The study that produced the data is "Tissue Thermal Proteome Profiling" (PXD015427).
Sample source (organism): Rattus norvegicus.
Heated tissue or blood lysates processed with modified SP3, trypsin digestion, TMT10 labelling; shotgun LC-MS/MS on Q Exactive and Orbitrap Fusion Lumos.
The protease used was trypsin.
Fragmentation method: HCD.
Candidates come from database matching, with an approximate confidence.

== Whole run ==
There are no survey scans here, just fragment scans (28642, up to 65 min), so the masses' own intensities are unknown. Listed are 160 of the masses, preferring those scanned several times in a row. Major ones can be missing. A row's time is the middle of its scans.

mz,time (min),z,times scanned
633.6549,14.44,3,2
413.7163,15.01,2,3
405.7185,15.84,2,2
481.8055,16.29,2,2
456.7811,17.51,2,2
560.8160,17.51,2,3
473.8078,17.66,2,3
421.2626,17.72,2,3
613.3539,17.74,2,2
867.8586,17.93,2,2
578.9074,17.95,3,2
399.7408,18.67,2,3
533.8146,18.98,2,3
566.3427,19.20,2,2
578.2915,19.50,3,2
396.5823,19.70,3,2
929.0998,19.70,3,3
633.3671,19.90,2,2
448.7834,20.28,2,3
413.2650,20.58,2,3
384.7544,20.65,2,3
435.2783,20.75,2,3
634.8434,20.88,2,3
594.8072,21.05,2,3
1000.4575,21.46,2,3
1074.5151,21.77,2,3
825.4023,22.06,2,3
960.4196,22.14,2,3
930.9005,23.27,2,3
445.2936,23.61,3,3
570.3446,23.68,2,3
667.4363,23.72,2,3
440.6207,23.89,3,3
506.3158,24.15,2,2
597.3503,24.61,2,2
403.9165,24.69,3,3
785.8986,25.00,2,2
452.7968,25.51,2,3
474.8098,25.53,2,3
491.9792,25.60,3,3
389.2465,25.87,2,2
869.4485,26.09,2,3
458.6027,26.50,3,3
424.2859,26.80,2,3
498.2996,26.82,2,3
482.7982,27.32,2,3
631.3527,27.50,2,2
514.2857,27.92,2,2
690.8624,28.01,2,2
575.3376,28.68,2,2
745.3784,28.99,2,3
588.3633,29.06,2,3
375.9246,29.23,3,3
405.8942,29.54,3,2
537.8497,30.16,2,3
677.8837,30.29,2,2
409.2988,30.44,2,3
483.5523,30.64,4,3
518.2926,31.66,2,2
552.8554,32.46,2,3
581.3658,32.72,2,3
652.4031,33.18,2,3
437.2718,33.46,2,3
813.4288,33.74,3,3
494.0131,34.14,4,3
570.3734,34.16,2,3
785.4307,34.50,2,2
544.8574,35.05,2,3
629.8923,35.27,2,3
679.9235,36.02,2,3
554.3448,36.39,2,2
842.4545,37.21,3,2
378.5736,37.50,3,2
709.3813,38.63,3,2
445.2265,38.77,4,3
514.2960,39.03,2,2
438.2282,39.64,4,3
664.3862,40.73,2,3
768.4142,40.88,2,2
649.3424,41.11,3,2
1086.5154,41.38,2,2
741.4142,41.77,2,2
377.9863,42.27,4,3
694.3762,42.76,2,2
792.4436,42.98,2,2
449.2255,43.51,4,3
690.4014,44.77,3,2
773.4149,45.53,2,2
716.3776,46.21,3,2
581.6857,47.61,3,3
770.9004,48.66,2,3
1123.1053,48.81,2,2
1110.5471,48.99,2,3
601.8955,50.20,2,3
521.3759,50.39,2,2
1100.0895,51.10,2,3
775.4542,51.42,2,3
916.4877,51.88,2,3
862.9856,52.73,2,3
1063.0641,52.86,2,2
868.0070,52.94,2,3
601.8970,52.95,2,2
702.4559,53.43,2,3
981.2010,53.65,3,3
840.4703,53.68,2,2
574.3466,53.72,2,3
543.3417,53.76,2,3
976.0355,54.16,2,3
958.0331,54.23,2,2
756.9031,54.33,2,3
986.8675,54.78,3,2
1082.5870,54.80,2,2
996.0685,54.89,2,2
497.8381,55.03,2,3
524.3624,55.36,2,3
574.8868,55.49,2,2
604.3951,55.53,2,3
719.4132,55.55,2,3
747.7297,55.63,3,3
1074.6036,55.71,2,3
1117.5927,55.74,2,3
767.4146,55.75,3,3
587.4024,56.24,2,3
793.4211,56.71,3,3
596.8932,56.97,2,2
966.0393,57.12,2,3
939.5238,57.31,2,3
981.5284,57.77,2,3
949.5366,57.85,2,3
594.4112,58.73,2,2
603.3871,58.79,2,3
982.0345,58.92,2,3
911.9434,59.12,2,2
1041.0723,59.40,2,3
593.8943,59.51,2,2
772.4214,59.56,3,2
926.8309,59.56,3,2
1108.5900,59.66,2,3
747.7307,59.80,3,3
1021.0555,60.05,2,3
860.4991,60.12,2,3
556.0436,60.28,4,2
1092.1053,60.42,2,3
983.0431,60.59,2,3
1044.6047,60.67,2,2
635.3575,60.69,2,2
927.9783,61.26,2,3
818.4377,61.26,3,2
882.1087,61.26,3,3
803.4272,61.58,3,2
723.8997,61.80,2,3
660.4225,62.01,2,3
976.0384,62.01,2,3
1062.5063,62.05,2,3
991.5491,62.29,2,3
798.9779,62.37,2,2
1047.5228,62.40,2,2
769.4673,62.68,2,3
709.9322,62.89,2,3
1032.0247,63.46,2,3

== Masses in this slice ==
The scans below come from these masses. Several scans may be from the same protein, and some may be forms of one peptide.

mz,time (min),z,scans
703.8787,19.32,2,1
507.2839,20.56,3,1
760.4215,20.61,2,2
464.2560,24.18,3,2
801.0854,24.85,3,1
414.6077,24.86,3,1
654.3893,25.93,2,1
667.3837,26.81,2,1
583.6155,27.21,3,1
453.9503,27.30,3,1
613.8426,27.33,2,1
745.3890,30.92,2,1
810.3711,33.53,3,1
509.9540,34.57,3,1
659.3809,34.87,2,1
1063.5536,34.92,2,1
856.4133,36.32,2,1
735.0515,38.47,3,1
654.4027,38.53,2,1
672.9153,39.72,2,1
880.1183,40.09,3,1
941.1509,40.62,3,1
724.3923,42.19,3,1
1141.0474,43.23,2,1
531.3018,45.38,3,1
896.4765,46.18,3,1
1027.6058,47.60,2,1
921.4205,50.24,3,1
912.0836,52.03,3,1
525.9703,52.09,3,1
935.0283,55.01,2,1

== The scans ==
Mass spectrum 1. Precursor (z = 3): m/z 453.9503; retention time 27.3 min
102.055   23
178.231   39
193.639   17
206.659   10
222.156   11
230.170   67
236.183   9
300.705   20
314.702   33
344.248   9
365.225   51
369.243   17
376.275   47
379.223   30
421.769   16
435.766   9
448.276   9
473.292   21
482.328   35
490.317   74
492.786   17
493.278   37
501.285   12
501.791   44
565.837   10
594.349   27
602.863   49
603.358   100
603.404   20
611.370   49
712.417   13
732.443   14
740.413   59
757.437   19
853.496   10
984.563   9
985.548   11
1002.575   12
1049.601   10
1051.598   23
Leading candidate: (tmt)-RIEELNK(tmt) [99%]
Identified fragments: E immonium 102.055 | b1++ 193.639 | intact tag 230.170 | b3++ 314.702 | y1+ 376.275 | b4++ 379.223 | b5++ 435.766 | parent-NH3+++ 448.276 | y2-NH3+ 473.292 | b2-NH3+ 482.328 | y2+ 490.317 | b6++ 492.786 | y3+ 603.404 | b3-NH3+ 611.370 | y4+ 732.443 | b4-NH3+ 740.413 | b4+ 757.437 | b5-NH3+ 853.496 | b6+ 984.563

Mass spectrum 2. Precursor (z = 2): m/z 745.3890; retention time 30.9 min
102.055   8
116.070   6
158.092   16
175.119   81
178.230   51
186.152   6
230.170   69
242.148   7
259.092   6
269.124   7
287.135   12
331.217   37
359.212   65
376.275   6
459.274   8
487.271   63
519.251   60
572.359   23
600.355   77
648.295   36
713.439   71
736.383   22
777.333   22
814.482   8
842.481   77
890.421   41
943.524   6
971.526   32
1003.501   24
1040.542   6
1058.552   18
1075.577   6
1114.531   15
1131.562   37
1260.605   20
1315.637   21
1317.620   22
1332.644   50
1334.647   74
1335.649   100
Leading candidate: (tmt)-EQLLEESQER [99%]
Identified fragments: E immonium 102.055 | y1-NH3+ 158.092 | y1+ 175.119 | intact tag 230.170 | int(QL) 242.148 | int(EE) 259.092 | y2-NH3+ 287.135 | a1+ 331.217 | b1+ 359.212 | a2+ 459.274 | b2+ 487.271 | y4+ 519.251 | a3+ 572.359 | b3+ 600.355 | y5+ 648.295 | b4+ 713.439 | parent-H2O++ 736.383 | y6+ 777.333 | a5+ 814.482 | b5+ 842.481 | y7+ 890.421 | a6+ 943.524 | b6+ 971.526 | y8+ 1003.501 | b7-H2O+ 1040.542 | b7+ 1058.552 | y9-NH3+ 1114.531 | y9+ 1131.562

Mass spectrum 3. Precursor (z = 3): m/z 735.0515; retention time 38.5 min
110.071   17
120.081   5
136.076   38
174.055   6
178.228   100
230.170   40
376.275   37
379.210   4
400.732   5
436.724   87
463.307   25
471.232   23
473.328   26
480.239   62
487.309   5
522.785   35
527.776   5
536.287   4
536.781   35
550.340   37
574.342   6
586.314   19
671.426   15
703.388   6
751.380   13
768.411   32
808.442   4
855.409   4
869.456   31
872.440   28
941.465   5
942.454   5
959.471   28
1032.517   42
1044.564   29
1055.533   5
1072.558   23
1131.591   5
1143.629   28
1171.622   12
Leading candidate: (tmt)-RGNAEDSLVYTW(diox)SSK(tmt) [90%]
Identified fragments: Y immonium 136.076 | intact tag 230.170 | y1+ 376.275 | b5++ 379.210 | b6++ 436.724 | y2+ 463.307 | b7-H2O++ 471.232 | b7++ 480.239 | b8-H2O++ 527.776 | b8++ 536.781 | y3+ 550.340 | b9++ 586.314 | y4-NH3+ 751.380 | y4+ 768.411 | b6-NH3+ 855.409 | y5+ 869.456 | b6+ 872.440 | b7-H2O+ 941.465 | b7-NH3+ 942.454 | b7+ 959.471 | y6+ 1032.517 | a8+ 1044.564 | b8-NH3+ 1055.533 | b8+ 1072.558 | y7+ 1131.591 | a9+ 1143.629 | b9+ 1171.622

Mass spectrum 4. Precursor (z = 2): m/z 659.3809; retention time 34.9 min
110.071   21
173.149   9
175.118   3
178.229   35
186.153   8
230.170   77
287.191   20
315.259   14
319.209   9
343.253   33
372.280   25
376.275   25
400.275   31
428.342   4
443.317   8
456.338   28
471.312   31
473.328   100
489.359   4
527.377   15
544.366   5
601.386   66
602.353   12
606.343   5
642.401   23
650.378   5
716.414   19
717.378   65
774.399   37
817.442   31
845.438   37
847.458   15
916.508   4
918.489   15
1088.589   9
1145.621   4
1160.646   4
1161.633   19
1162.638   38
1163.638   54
Leading candidate: (tmt)-GLAMDGAPK(tmt) [99%]
Identified fragments: intact tag 230.170 | b1+ 287.191 | a2+ 372.280 | y1+ 376.275 | b2+ 400.275 | a3+ 443.317 | b3+ 471.312 | y2+ 473.328 | y3+ 544.366 | y4+ 601.386 | b4+ 602.353 | parent-H2O++ 650.378 | y5+ 716.414 | b5+ 717.378 | b6+ 774.399 | a7+ 817.442 | b7+ 845.438 | y6+ 847.458 | y7+ 918.489

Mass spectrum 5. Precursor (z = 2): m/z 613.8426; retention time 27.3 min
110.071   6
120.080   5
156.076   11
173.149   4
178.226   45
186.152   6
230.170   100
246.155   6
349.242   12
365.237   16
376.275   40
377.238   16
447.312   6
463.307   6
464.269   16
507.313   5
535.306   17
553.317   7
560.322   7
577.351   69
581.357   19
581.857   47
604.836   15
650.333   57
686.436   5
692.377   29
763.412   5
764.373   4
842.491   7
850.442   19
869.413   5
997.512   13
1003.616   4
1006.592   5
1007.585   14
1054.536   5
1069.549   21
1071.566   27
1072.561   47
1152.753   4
Leading candidate: (tmt)-FSAN(deam)NSK(tmt) [99%]
Identified fragments: F immonium 120.080 | intact tag 230.170 | a1+ 349.242 | y1+ 376.275 | b1+ 377.238 | y2+ 463.307 | b2+ 464.269 | a3+ 507.313 | b3+ 535.306 | y3-NH3+ 560.322 | y3+ 577.351 | parent-H2O++ 604.836 | b4+ 650.333 | y4+ 692.377 | y5+ 763.412 | b5+ 764.373 | y6+ 850.442

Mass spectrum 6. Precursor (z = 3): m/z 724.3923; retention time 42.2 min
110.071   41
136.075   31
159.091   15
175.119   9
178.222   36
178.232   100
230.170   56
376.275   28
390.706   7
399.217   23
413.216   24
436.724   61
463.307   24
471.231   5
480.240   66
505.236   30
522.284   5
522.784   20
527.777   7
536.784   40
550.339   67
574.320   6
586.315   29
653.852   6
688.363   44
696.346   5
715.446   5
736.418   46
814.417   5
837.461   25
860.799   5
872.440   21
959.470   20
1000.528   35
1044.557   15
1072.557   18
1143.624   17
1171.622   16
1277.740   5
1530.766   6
Against scan 3, the neutral mass is about 31.98 Da lighter. Shared peaks include scan 3's b7++, b8+, b8++, b9+, b9++, y1+, y2+ and y3+. Moved by the same mass: that scan's y4+ to 736.418, y5+ to 837.461, y6+ to 1000.528.
Leading candidate: (tmt)-RGNAEDSLVYTWSSK(tmt) [90%]
Identified fragments: Y immonium 136.075 | W immonium 159.091 | intact tag 230.170 | y1+ 376.275 | b6++ 436.724 | y2+ 463.307 | b7-H2O++ 471.231 | b7++ 480.240 | b8-H2O++ 527.777 | b8++ 536.784 | y3+ 550.339 | b9++ 586.315 | y4+ 736.418 | y5+ 837.461 | b6+ 872.440 | b7+ 959.470 | y6+ 1000.528 | a8+ 1044.557 | b8+ 1072.557 | a9+ 1143.624 | b9+ 1171.622

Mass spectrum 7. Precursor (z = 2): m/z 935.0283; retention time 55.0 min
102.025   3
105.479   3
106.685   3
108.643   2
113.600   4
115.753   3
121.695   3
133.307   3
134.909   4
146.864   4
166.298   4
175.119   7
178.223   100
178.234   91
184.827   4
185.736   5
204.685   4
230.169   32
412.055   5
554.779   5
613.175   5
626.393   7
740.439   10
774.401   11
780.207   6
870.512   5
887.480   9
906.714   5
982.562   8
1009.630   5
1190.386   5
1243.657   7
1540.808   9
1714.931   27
Leading candidate: (tmt)-VGEC(cam)VIIENPLIQR [90%]
Identified fragments: y1+ 175.119 | intact tag 230.169 | y5+ 626.393 | y6+ 740.439 | b5+ 774.401 | b6+ 887.480 | y8+ 982.562 | b9+ 1243.657 | y13+ 1540.808

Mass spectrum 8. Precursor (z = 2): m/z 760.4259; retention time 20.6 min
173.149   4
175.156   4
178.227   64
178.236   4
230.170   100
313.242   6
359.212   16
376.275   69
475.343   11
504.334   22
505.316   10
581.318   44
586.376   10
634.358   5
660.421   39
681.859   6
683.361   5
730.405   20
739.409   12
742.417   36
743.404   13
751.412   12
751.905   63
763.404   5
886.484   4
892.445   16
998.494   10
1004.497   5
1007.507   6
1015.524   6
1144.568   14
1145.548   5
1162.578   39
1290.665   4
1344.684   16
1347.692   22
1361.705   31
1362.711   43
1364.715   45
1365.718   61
Leading candidate: (tmt)-ELREEEEK(tmt) [99%]
Identified fragments: intact tag 230.170 | b1+ 359.212 | y1+ 376.275 | y2+ 505.316 | y7++ 581.318 | y3+ 634.358 | parent-H2O++ 751.412 | parent-NH3++ 751.905 | y4+ 763.404 | b5+ 886.484 | y5+ 892.445 | b6-NH3+ 998.494 | b6+ 1015.524 | b7+ 1144.568

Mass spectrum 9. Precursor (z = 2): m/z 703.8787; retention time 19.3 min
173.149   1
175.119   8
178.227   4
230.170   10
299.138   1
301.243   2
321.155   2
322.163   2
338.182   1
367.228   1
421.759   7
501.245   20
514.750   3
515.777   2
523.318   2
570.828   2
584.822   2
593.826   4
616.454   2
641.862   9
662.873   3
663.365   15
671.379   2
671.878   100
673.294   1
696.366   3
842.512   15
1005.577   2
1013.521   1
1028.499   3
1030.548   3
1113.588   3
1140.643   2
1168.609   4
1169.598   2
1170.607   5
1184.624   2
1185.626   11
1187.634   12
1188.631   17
Leading candidate: (tmt)-M(ox)K(tmt)GDYYR [90%]
Identified fragments: y1+ 175.119 | intact tag 230.170 | y2-NH3+ 321.155 | y2+ 338.182 | y3+ 501.245 | y6++ 515.777 | parent-CH4SO++ 671.878 | y5+ 673.294 | b4-CH4SO+ 842.512 | b5-CH4SO+ 1005.577 | y6-NH3+ 1013.521 | y6+ 1030.548

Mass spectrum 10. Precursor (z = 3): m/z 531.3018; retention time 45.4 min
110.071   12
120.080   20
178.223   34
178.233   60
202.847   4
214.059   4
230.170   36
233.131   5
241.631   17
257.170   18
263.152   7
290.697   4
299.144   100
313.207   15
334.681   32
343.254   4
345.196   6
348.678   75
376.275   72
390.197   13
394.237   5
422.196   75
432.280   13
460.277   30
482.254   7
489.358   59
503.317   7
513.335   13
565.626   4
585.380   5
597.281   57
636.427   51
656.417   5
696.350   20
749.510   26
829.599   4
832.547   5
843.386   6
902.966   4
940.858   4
Leading candidate: (tmt)-DHDVM(ox)LFLK(tmt) [99%]
Identified fragments: H immonium 110.071 | F immonium 120.080 | intact tag 230.170 | b2++ 241.631 | b3++ 299.144 | b1+ 345.196 | b4++ 348.678 | y1+ 376.275 | b5++ 422.196 | b2+ 482.254 | y2+ 489.358 | b3+ 597.281 | y3+ 636.427 | b4+ 696.350 | y4+ 749.510 | y5-CH4SO+ 832.547 | b5+ 843.386

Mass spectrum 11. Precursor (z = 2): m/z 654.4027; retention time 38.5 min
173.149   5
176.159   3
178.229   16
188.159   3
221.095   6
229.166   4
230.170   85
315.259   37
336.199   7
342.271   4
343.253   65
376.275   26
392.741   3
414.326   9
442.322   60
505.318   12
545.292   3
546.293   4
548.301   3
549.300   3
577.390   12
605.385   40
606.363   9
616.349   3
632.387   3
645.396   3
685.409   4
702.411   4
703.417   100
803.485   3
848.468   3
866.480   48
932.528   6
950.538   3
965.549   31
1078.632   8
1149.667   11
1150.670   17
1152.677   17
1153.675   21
Leading candidate: (tmt)-IVYPTEK(tmt) [99%]
Identified fragments: intact tag 230.170 | a1+ 315.259 | b1+ 343.253 | y1+ 376.275 | a2+ 414.326 | b2+ 442.322 | y2+ 505.318 | a3+ 577.390 | b3+ 605.385 | y3+ 606.363 | parent-H2O++ 645.396 | y4-H2O+ 685.409 | y4+ 703.417 | b5+ 803.485 | y5-H2O+ 848.468 | y5+ 866.480 | b6+ 932.528 | y6+ 965.549

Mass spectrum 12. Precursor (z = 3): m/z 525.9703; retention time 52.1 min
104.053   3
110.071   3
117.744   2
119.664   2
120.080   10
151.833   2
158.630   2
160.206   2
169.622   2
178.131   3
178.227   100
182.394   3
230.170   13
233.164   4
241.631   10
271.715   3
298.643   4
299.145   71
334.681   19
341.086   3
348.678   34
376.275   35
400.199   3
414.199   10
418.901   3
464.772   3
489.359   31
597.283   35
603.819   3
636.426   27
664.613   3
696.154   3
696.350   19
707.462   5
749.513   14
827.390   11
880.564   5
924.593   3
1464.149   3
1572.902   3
Compared with scan 10, this peptide measures about 15.99 Da lighter. The peaks in common include that scan's b3+, b3++, b4+, b4++, y1+, y2+, y3+ and y4+. Moved by the same mass, divided by the ion's charge: scan 10's b5+ to 827.390, b5++ to 414.199.
Leading candidate: (tmt)-DHDVMLFLK(tmt) [99%]
Identified fragments: M immonium 104.053 | H immonium 110.071 | F immonium 120.080 | intact tag 230.170 | b2++ 241.631 | b3++ 299.145 | b4++ 348.678 | y1+ 376.275 | b5++ 414.199 | y2+ 489.359 | b3+ 597.283 | y3+ 636.426 | b4+ 696.350 | y4+ 749.513 | b5+ 827.390

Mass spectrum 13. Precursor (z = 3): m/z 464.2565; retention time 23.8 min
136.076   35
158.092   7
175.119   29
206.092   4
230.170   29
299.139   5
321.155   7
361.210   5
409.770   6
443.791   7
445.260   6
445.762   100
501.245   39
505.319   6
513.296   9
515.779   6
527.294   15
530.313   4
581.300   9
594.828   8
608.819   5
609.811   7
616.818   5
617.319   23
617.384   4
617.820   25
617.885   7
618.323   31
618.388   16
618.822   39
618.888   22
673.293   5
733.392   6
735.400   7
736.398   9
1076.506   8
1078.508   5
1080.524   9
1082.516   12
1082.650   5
Relative to scan 9, the neutral mass is about 16.00 Da lighter. Shared peaks include scan 9's y1+, y3+, y5+ and y6++.
Leading candidate: (tmt)-MK(tmt)GDYYR [99%]
Identified fragments: Y immonium 136.076 | y1-NH3+ 158.092 | y1+ 175.119 | intact tag 230.170 | y2-NH3+ 321.155 | b1+ 361.210 | b4++ 445.762 | y3+ 501.245 | y6++ 515.779 | b5++ 527.294 | int(K(tmt)GD) 530.313 | b6++ 608.819 | y5+ 673.293

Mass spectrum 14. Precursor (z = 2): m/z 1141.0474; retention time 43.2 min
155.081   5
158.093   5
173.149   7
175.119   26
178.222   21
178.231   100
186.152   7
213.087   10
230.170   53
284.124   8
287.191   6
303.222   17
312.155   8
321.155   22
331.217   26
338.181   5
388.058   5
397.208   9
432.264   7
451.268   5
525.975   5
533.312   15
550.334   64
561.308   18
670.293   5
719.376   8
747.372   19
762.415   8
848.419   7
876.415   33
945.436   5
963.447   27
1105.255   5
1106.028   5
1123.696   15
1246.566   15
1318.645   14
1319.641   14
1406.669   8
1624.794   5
Leading candidate: (tmt)-TTEGEESPGELC(cam)PDVLYR [99%]
Identified fragments: int(PG) 155.081 | y1-NH3+ 158.093 | y1+ 175.119 | int(PD) 213.087 | intact tag 230.170 | int(PGE) 284.124 | a1+ 303.222 | int(PDV) 312.155 | y2-NH3+ 321.155 | b1+ 331.217 | y2+ 338.181 | int(PGEL) 397.208 | b2+ 432.264 | y3+ 451.268 | a3+ 533.312 | y4+ 550.334 | b3+ 561.308 | a5+ 719.376 | b5+ 747.372 | y6+ 762.415 | a6+ 848.419 | b6+ 876.415 | b7-H2O+ 945.436 | b7+ 963.447 | b10+ 1246.566 | y11+ 1318.645 | y11+ 13C 1319.641

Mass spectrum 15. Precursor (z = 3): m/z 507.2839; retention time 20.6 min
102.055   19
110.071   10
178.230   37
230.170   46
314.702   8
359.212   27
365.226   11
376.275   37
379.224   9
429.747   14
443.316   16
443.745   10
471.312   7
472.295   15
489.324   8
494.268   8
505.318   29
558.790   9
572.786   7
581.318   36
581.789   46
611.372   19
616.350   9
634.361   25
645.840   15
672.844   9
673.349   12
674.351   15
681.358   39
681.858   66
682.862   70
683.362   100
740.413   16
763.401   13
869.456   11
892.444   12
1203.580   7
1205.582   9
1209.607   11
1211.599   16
Same neutral mass as scan 8, in a different charge state and at about the same time. The peaks in common include that scan's b1+, y1+, y2+, y3+, y4+, y5+ and y7++.
Leading candidate: (tmt)-ELREEEEK(tmt) [99%]
Identified fragments: E immonium 102.055 | intact tag 230.170 | b3++ 314.702 | b1+ 359.212 | y1+ 376.275 | b4++ 379.224 | b5++ 443.745 | b2+ 472.295 | y2+ 505.318 | b7++ 572.786 | y7++ 581.318 | b3-NH3+ 611.372 | y3-H2O+ 616.350 | y3+ 634.361 | b4-NH3+ 740.413 | y4+ 763.401 | b5-NH3+ 869.456 | y5+ 892.444

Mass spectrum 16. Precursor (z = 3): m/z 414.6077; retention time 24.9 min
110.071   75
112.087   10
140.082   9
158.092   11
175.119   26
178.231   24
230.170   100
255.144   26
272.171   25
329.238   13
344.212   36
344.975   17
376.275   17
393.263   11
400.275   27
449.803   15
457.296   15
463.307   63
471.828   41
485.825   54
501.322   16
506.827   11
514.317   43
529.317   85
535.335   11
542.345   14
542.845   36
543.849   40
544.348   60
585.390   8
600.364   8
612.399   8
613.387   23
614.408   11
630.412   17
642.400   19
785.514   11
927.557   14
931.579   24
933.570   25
Leading candidate: (tmt)-NLGVK(tmt)PR [99%]
Identified fragments: R-NH3 immonium 112.087 | y1-NH3+ 158.092 | y1+ 175.119 | intact tag 230.170 | y2-NH3+ 255.144 | y2+ 272.171 | b1+ 344.212 | y5++ 393.263 | y6++ 449.803 | b2+ 457.296 | b5++ 485.825 | b3+ 514.317 | a4+ 585.390 | y3-NH3+ 612.399 | b4+ 613.387 | y5+ 785.514

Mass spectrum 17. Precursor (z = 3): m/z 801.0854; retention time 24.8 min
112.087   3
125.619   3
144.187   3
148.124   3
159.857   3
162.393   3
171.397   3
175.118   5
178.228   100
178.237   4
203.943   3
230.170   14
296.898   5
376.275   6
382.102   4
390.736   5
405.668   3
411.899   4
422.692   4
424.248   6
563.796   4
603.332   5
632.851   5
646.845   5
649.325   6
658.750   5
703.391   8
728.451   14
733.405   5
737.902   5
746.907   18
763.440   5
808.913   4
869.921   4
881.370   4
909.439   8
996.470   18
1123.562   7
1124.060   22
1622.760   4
Leading candidate: (tmt)-GHLSRPEAQSLSPYTTSANR [90%]
Identified fragments: R-NH3 immonium 112.087 | y1+ 175.118 | intact tag 230.170 | b5++ 390.736 | b2+ 424.248 | b9++ 603.332 | b10++ 646.845 | y6+ 649.325 | b11++ 703.391 | b12-H2O++ 737.902 | b12++ 746.907 | b5-NH3+ 763.440 | y8+ 909.439 | y9+ 996.470

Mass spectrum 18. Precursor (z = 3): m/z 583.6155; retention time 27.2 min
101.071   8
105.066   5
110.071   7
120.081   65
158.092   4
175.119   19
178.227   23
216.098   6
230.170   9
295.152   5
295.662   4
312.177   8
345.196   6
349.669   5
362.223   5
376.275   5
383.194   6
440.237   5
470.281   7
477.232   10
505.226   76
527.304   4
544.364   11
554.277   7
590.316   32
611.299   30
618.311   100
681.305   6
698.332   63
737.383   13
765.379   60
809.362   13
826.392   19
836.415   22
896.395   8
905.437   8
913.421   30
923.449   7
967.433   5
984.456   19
Leading candidate: (tmt)-DC(cam)LFASQSGNQHR [99%]
Identified fragments: Q immonium 101.071 | H immonium 110.071 | F immonium 120.081 | y1-NH3+ 158.092 | y1+ 175.119 | int(SQ) 216.098 | intact tag 230.170 | y2-NH3+ 295.152 | y2+ 312.177 | b1+ 345.196 | y6++ 349.669 | y3+ 440.237 | a2+ 477.232 | b2+ 505.226 | y4+ 554.277 | a3+ 590.316 | y5+ 611.299 | b3+ 618.311 | y6-NH3+ 681.305 | y6+ 698.332 | a4+ 737.383 | b4+ 765.379 | y7-NH3+ 809.362 | y7+ 826.392 | b5+ 836.415 | y8-NH3+ 896.395 | b6-H2O+ 905.437 | y8+ 913.421 | b6+ 923.449 | y9-NH3+ 967.433 | y9+ 984.456

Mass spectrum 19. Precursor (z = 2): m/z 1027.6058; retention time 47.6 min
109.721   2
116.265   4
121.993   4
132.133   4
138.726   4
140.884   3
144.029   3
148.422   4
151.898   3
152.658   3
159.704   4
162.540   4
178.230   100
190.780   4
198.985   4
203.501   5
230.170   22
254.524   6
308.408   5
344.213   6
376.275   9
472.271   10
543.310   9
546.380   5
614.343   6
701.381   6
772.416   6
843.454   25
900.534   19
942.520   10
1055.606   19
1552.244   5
Leading candidate: (tmt)-NQAASAAVLVPDAAAVK(tmt) [99%]
Identified fragments: intact tag 230.170 | b1+ 344.213 | y1+ 376.275 | b2+ 472.271 | b3+ 543.310 | y3+ 546.380 | b4+ 614.343 | b5+ 701.381 | b6+ 772.416 | b7+ 843.454 | y7+ 900.534 | b8+ 942.520 | b9+ 1055.606

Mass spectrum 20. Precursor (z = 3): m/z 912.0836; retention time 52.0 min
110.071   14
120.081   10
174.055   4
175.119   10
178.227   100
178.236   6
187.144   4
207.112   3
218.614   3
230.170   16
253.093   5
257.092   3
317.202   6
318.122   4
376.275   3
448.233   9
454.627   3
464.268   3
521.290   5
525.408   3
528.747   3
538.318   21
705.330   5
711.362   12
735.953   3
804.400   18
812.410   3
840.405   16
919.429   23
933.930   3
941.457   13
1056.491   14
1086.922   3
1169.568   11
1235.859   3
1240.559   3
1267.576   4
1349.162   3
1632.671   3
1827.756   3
Leading candidate: (tmt)-SFGW(kyn)ETLDSFM(ox)QHDVQELC(cam)R [90%]
Identified fragments: H immonium 110.071 | F immonium 120.081 | y1+ 175.119 | intact tag 230.170 | int(HD) 253.093 | b1+ 317.202 | y2-NH3+ 318.122 | y3+ 448.233 | b2+ 464.268 | b3+ 521.290 | y8++ 528.747 | y5+ 705.330 | b4+ 711.362 | y6+ 804.400 | a5+ 812.410 | b5+ 840.405 | y7+ 919.429 | b6+ 941.457 | y8+ 1056.491 | b8+ 1169.568 | y10-CH4SO+ 1267.576

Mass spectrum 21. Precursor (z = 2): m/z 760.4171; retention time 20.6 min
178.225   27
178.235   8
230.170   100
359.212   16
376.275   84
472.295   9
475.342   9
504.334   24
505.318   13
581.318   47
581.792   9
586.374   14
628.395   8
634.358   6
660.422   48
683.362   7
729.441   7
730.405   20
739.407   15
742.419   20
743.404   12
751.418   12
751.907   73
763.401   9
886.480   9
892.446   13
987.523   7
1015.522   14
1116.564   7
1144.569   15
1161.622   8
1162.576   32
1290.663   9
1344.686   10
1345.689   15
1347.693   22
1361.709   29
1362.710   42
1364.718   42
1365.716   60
Same neutral mass as scan 15, in a different charge state and at about the same time. The peaks in common include scan 15's b1+, b2+, y1+, y2+, y3+, y4+, y5+ and y7++.
Leading candidate: (tmt)-ELREEEEK(tmt) [90%]
Identified fragments: intact tag 230.170 | b1+ 359.212 | y1+ 376.275 | b2+ 472.295 | y2+ 505.318 | y7++ 581.318 | b3+ 628.395 | y3+ 634.358 | parent-H2O++ 751.418 | parent-NH3++ 751.907 | y4+ 763.401 | b5+ 886.480 | y5+ 892.446 | a6+ 987.523 | b6+ 1015.522 | a7+ 1116.564 | b7+ 1144.569 | y7+ 1161.622

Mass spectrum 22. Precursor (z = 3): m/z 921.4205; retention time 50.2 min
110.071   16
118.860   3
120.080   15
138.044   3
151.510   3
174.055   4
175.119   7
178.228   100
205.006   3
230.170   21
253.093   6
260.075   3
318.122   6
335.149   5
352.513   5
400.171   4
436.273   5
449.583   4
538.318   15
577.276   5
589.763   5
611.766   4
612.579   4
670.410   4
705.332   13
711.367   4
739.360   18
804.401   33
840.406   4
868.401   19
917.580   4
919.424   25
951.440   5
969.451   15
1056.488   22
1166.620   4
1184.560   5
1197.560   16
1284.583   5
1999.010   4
Relative to scan 20, the neutral mass is about 28.01 Da heavier. Shared peaks include that scan's y1+, y5+, y6+, y7+ and y8+. Shifted by that mass: scan 20's b4+ to 739.360, b5+ to 868.401, b6+ to 969.451, b8+ to 1197.560.
Leading candidate: (tmt)-SFGW(diox)ETLDSFM(ox)QHDVQELC(cam)R [85%]
Identified fragments: H immonium 110.071 | F immonium 120.080 | y1+ 175.119 | intact tag 230.170 | int(HD) 253.093 | y2-NH3+ 318.122 | y2+ 335.149 | a2+ 436.273 | y4+ 577.276 | y5+ 705.332 | a4+ 711.367 | b4+ 739.360 | y6+ 804.401 | a5+ 840.406 | b5+ 868.401 | y7+ 919.424 | b6-H2O+ 951.440 | b6+ 969.451 | y8+ 1056.488 | b8+ 1197.560 | b9+ 1284.583

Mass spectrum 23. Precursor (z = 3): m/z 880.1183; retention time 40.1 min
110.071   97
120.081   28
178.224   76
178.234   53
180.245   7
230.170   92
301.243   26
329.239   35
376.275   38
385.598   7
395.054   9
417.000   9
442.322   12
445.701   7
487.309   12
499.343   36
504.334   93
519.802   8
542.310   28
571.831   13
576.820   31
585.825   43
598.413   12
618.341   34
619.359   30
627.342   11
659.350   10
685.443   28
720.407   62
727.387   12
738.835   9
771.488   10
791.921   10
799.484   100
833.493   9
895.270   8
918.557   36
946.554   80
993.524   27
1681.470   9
Leading candidate: (tmt)-VIGVSNFHSM(ox)AEQC(cam)ITDQK(tmt) [99%]
Identified fragments: H immonium 110.071 | F immonium 120.081 | intact tag 230.170 | a1+ 301.243 | b1+ 329.239 | y1+ 376.275 | b2+ 442.322 | y2-NH3+ 487.309 | b3+ 499.343 | y2+ 504.334 | b8++ 542.310 | b9-H2O++ 576.820 | b9++ 585.825 | b4+ 598.413 | y3+ 619.359 | b5+ 685.443 | y4+ 720.407 | a6+ 771.488 | b6+ 799.484 | y5+ 833.493 | a7+ 918.557 | b7+ 946.554 | y6+ 993.524

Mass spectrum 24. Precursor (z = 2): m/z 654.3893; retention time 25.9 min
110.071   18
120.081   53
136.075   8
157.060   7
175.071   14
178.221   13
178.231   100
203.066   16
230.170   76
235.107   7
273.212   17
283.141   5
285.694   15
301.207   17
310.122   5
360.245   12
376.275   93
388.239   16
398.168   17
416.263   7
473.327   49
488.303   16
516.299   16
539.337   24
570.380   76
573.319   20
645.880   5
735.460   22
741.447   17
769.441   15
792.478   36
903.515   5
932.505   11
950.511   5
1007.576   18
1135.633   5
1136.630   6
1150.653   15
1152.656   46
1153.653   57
Leading candidate: (tmt)-ASQGPVYK(tmt) [99%]
Identified fragments: Y immonium 136.075 | intact tag 230.170 | a1+ 273.212 | int(QGP) 283.141 | b1+ 301.207 | a2+ 360.245 | y1+ 376.275 | b2+ 388.239 | a3+ 488.303 | b3+ 516.299 | y2+ 539.337 | b4+ 573.319 | parent-NH3++ 645.880 | y4+ 735.460 | a6+ 741.447 | b6+ 769.441 | y5+ 792.478 | y6-NH3+ 903.515 | b7+ 932.505 | y7+ 1007.576

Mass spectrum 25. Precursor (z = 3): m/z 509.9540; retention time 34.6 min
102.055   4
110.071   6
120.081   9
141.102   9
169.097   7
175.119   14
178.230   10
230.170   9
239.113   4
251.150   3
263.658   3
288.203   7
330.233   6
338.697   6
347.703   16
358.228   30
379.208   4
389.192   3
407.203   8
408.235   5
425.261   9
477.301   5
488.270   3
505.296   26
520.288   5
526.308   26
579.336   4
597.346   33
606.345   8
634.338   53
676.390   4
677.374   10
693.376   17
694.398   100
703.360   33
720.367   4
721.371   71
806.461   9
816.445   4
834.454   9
Leading candidate: (tmt)-QFESLPATHIR [99%]
Identified fragments: E immonium 102.055 | H immonium 110.071 | F immonium 120.081 | int(PA-CO) 141.102 | int(PA) 169.097 | y1+ 175.119 | intact tag 230.170 | int(TH) 239.113 | int(HI) 251.150 | y4++ 263.658 | y2+ 288.203 | a1+ 330.233 | y6-H2O++ 338.697 | y6++ 347.703 | b1+ 358.228 | int(PATH) 407.203 | y3-NH3+ 408.235 | y3+ 425.261 | a2+ 477.301 | b2-NH3+ 488.270 | b2+ 505.296 | int(PATHI) 520.288 | y4+ 526.308 | y5-H2O+ 579.336 | y5+ 597.346 | a3+ 606.345 | b3+ 634.338 | y6-H2O+ 676.390 | b10++ 677.374 | a4+ 693.376 | y6+ 694.398 | b4-H2O+ 703.360 | b4+ 721.371 | a5+ 806.461 | b5-H2O+ 816.445 | b5+ 834.454

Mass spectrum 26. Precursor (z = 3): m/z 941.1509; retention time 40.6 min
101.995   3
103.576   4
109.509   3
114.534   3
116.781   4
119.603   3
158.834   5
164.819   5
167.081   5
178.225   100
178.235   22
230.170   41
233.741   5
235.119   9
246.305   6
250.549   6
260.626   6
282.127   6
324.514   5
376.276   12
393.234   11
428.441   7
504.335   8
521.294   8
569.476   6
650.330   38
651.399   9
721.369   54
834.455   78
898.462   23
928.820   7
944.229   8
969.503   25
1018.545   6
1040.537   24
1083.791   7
Leading candidate: (tmt)-YQEALPSVANSTGPHAASC(cam)FGAK(tmt) [99%]
Identified fragments: intact tag 230.170 | int(PH) 235.119 | y1+ 376.276 | b1+ 393.234 | y3+ 504.335 | b2+ 521.294 | b3+ 650.330 | y4+ 651.399 | b4+ 721.369 | b5+ 834.455 | y6+ 898.462 | y7+ 969.503 | b7+ 1018.545 | y8+ 1040.537

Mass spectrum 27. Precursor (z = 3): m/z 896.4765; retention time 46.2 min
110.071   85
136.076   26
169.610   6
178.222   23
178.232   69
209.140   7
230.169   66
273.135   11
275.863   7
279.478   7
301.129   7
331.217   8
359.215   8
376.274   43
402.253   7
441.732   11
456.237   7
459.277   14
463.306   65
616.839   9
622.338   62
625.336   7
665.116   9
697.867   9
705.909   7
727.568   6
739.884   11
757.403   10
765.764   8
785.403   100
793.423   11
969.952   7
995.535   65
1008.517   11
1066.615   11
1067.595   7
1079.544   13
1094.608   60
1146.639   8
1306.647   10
Leading candidate: (tmt)-TAGYYPLVHYTLASQNTDSK(tmt) [99%]
Identified fragments: H immonium 110.071 | Y immonium 136.076 | intact tag 230.169 | int(HY-CO) 273.135 | int(HY) 301.129 | b1+ 331.217 | y1+ 376.274 | b2+ 402.253 | b3+ 459.277 | y2+ 463.306 | b4+ 622.338 | b10++ 697.867 | a5+ 757.403 | b5+ 785.403 | y5+ 793.423 | b7+ 995.535 | y7+ 1008.517 | a8+ 1066.615 | y8+ 1079.544 | b8+ 1094.608

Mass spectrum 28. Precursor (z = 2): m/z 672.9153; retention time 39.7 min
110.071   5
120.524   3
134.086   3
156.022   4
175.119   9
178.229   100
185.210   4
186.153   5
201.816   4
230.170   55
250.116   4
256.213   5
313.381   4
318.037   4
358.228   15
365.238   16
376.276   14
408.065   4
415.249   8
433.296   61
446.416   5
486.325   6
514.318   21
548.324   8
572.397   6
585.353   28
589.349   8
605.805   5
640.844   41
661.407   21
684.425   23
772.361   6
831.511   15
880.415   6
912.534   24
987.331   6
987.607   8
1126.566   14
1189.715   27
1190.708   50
Leading candidate: (tmt)-GAGVAVLDGK(tmt) [99%]
Identified fragments: intact tag 230.170 | b2+ 358.228 | y1+ 376.276 | b3+ 415.249 | y2+ 433.296 | a4+ 486.325 | b4+ 514.318 | y3+ 548.324 | b5+ 585.353 | y4+ 661.407 | b6+ 684.425 | y6+ 831.511 | b8+ 912.534 | y8+ 987.607

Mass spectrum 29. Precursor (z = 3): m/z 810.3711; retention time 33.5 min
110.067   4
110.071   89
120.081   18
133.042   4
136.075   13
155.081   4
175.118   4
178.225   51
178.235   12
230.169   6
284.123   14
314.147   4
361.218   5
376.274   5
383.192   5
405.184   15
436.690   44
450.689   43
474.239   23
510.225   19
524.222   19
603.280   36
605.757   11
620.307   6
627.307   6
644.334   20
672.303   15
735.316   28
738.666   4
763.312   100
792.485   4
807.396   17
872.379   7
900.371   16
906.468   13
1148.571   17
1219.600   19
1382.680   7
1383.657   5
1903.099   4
Leading candidate: (tmt)-EN(deam)EC(cam)HFYAGGQVYPGEVSR [95%]
Identified fragments: H immonium 110.071 | F immonium 120.081 | C(cam) immonium 133.042 | Y immonium 136.075 | int(PG) 155.081 | y1+ 175.118 | intact tag 230.169 | int(PGE) 284.123 | int(AGGQ) 314.147 | y3+ 361.218 | int(PGEV) 383.192 | b5++ 450.689 | b2+ 474.239 | b6++ 524.222 | b3+ 603.280 | b7++ 605.757 | y6-NH3+ 627.307 | y6+ 644.334 | a4+ 735.316 | b4+ 763.312 | y7+ 807.396 | a5+ 872.379 | b5+ 900.371 | y8+ 906.468 | y11+ 1148.571 | y12+ 1219.600

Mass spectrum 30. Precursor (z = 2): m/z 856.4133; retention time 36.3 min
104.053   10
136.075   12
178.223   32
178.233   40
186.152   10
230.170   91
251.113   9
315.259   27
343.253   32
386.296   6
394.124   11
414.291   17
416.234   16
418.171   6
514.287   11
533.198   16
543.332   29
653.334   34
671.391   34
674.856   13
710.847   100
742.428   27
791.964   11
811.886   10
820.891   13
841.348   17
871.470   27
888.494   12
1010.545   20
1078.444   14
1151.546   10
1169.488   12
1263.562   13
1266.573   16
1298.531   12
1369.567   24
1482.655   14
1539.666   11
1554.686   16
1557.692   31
Leading candidate: (tmt)-LAEQAERYDDMAA [99%]
Identified fragments: M immonium 104.053 | Y immonium 136.075 | intact tag 230.170 | a1+ 315.259 | b1+ 343.253 | a2+ 386.296 | int(YDD) 394.124 | b2+ 414.291 | b7++ 514.287 | b3+ 543.332 | b9++ 653.334 | b4+ 671.391 | b10++ 710.847 | b5+ 742.428 | b12++ 811.886 | y7+ 841.348 | b6+ 871.470 | b7-NH3+ 1010.545 | y10+ 1169.488 | y11+ 1298.531 | y12+ 1369.567

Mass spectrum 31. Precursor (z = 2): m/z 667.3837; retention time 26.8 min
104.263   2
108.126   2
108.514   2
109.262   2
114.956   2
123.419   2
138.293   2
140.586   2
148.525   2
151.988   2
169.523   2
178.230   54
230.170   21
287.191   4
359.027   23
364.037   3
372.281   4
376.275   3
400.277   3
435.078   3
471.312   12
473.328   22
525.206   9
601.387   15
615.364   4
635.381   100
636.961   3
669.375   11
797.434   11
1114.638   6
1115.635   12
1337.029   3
Compared with scan 4, this peptide measures about 16.01 Da heavier. Recurring here: that scan's b1+, b2+, b3+, y1+, y2+ and y4+.
Leading candidate: (tmt)-GLAM(ox)DGAPK(tmt) [99%]
Identified fragments: intact tag 230.170 | b1+ 287.191 | a2+ 372.281 | y1+ 376.275 | b2+ 400.277 | b3+ 471.312 | y2+ 473.328 | y4+ 601.387 | parent-CH4SO++ 635.381 | b5-CH4SO+ 669.375 | b7-CH4SO+ 797.434

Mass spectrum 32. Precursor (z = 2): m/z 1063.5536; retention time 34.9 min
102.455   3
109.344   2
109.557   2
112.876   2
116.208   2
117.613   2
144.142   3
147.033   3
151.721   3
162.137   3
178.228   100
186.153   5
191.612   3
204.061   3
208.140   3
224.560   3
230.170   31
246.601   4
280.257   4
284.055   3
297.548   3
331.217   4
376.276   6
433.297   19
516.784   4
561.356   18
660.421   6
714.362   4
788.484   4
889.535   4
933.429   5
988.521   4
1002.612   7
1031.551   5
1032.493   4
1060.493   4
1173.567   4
Leading candidate: (tmt)-TM(ox)EGNSC(cam)VLTQVQGK(tmt) [99%]
Identified fragments: intact tag 230.170 | b1+ 331.217 | y1+ 376.276 | y2+ 433.297 | y3+ 561.356 | y4+ 660.421 | b5-CH4SO+ 714.362 | y5+ 788.484 | y6+ 889.535 | y7+ 1002.612 | parent-CH4SO++ 1031.551 | b8-CH4SO+ 1060.493

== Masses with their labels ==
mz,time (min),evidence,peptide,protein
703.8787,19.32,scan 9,(tmt)-M(ox)K(tmt)GDYYR,Ywhaz (or a close relative)
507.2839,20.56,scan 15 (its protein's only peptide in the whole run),(tmt)-ELREEEEK(tmt),Zmat2 (rests on one peptide)
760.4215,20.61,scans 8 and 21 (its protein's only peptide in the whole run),(tmt)-ELREEEEK(tmt),Zmat2 (rests on one peptide)
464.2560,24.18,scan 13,(tmt)-MK(tmt)GDYYR,Ywhaz (or a close relative)
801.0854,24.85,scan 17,(tmt)-GHLSRPEAQSLSPYTTSANR,Mta2
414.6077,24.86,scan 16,(tmt)-NLGVK(tmt)PR,Man2a1
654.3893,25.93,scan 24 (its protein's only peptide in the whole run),(tmt)-ASQGPVYK(tmt),Carhsp1 (rests on one peptide)
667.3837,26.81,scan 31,(tmt)-GLAM(ox)DGAPK(tmt),Msto1
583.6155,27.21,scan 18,(tmt)-DC(cam)LFASQSGNQHR,Man2a1
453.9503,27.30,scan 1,(tmt)-RIEELNK(tmt),Mta2
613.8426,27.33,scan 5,(tmt)-FSAN(deam)NSK(tmt),Nt5dc1
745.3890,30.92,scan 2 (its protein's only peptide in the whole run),(tmt)-EQLLEESQER,Pudp (rests on one peptide)
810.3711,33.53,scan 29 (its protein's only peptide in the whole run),(tmt)-EN(deam)EC(cam)HFYAGGQVYPGEVSR,Prdx4 (rests on one peptide)
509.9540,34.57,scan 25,(tmt)-QFESLPATHIR,Mta2
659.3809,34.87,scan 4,(tmt)-GLAMDGAPK(tmt),Msto1
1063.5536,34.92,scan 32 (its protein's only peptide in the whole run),(tmt)-TM(ox)EGNSC(cam)VLTQVQGK(tmt),Uncharacterized protein C12orf60 homolog (Q4KLZ4) (rests on one peptide)
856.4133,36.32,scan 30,(tmt)-LAEQAERYDDMAA,Ywhaz (or a close relative)
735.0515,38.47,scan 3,(tmt)-RGNAEDSLVYTW(diox)SSK(tmt),Nt5dc1
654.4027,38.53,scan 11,(tmt)-IVYPTEK(tmt),Lasp1
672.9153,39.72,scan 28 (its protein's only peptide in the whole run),(tmt)-GAGVAVLDGK(tmt),Ivns1abp (rests on one peptide)
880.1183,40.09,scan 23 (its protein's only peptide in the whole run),(tmt)-VIGVSNFHSM(ox)AEQC(cam)ITDQK(tmt),Quinone oxidoreductase-like protein 2 (B0BNC9) (rests on one peptide)
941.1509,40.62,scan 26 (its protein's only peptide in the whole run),(tmt)-YQEALPSVANSTGPHAASC(cam)FGAK(tmt),Ctnnd1 (rests on one peptide)
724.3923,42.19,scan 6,(tmt)-RGNAEDSLVYTWSSK(tmt),Nt5dc1
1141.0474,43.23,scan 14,(tmt)-TTEGEESPGELC(cam)PDVLYR,Msto1
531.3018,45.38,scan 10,(tmt)-DHDVM(ox)LFLK(tmt),Usp7
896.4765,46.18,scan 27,(tmt)-TAGYYPLVHYTLASQNTDSK(tmt),Nt5dc1
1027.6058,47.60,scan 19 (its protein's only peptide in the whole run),(tmt)-NQAASAAVLVPDAAAVK(tmt),Sec14l1 (rests on one peptide)
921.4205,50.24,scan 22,(tmt)-SFGW(diox)ETLDSFM(ox)QHDVQELC(cam)R,Usp7
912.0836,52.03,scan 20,(tmt)-SFGW(kyn)ETLDSFM(ox)QHDVQELC(cam)R,Usp7
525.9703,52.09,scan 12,(tmt)-DHDVMLFLK(tmt),Usp7
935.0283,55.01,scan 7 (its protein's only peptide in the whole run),(tmt)-VGEC(cam)VIIENPLIQR,Meiob (rests on one peptide)

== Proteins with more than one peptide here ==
- Scans 1, 17 and 25: 3 peptides of Metastasis-associated gene family, member 2 (Mta2, B2GV01). These scans cover residues 26-32, 93-103 and 424-443 of its 668 residues.
- Scans 3, 5, 6 and 27: 3 peptides of 5'-nucleotidase domain-containing protein 1 (Nt5dc1, A0A9K3Y748). These scans cover residues 389-403 and 431-457 of its 461 residues.
- Scans 4, 14 and 31: 2 peptides of Protein misato homolog 1 (Msto1, A6J6B0). These scans cover residues 35-52 and 472-480 of its 553 residues.
- Scans 9, 13 and 30: 2 peptides of 14-3-3 protein zeta/delta (Ywhaz, P63102). These scans cover residues 12-24 and 121-127 of its 245 residues. Each could also come from a close relative.
- Scans 10, 12, 20 and 22: 2 peptides of Ubiquitin carboxyl-terminal hydrolase 7 (Usp7, Q4VSI4). These scans cover residues 283-302 and 683-691 of its 1103 residues.
- Scans 16 and 18: 2 peptides of Alpha-mannosidase 2 (Man2a1, P28494). These scans cover residues 114-126 and 276-282 of its 1148 residues.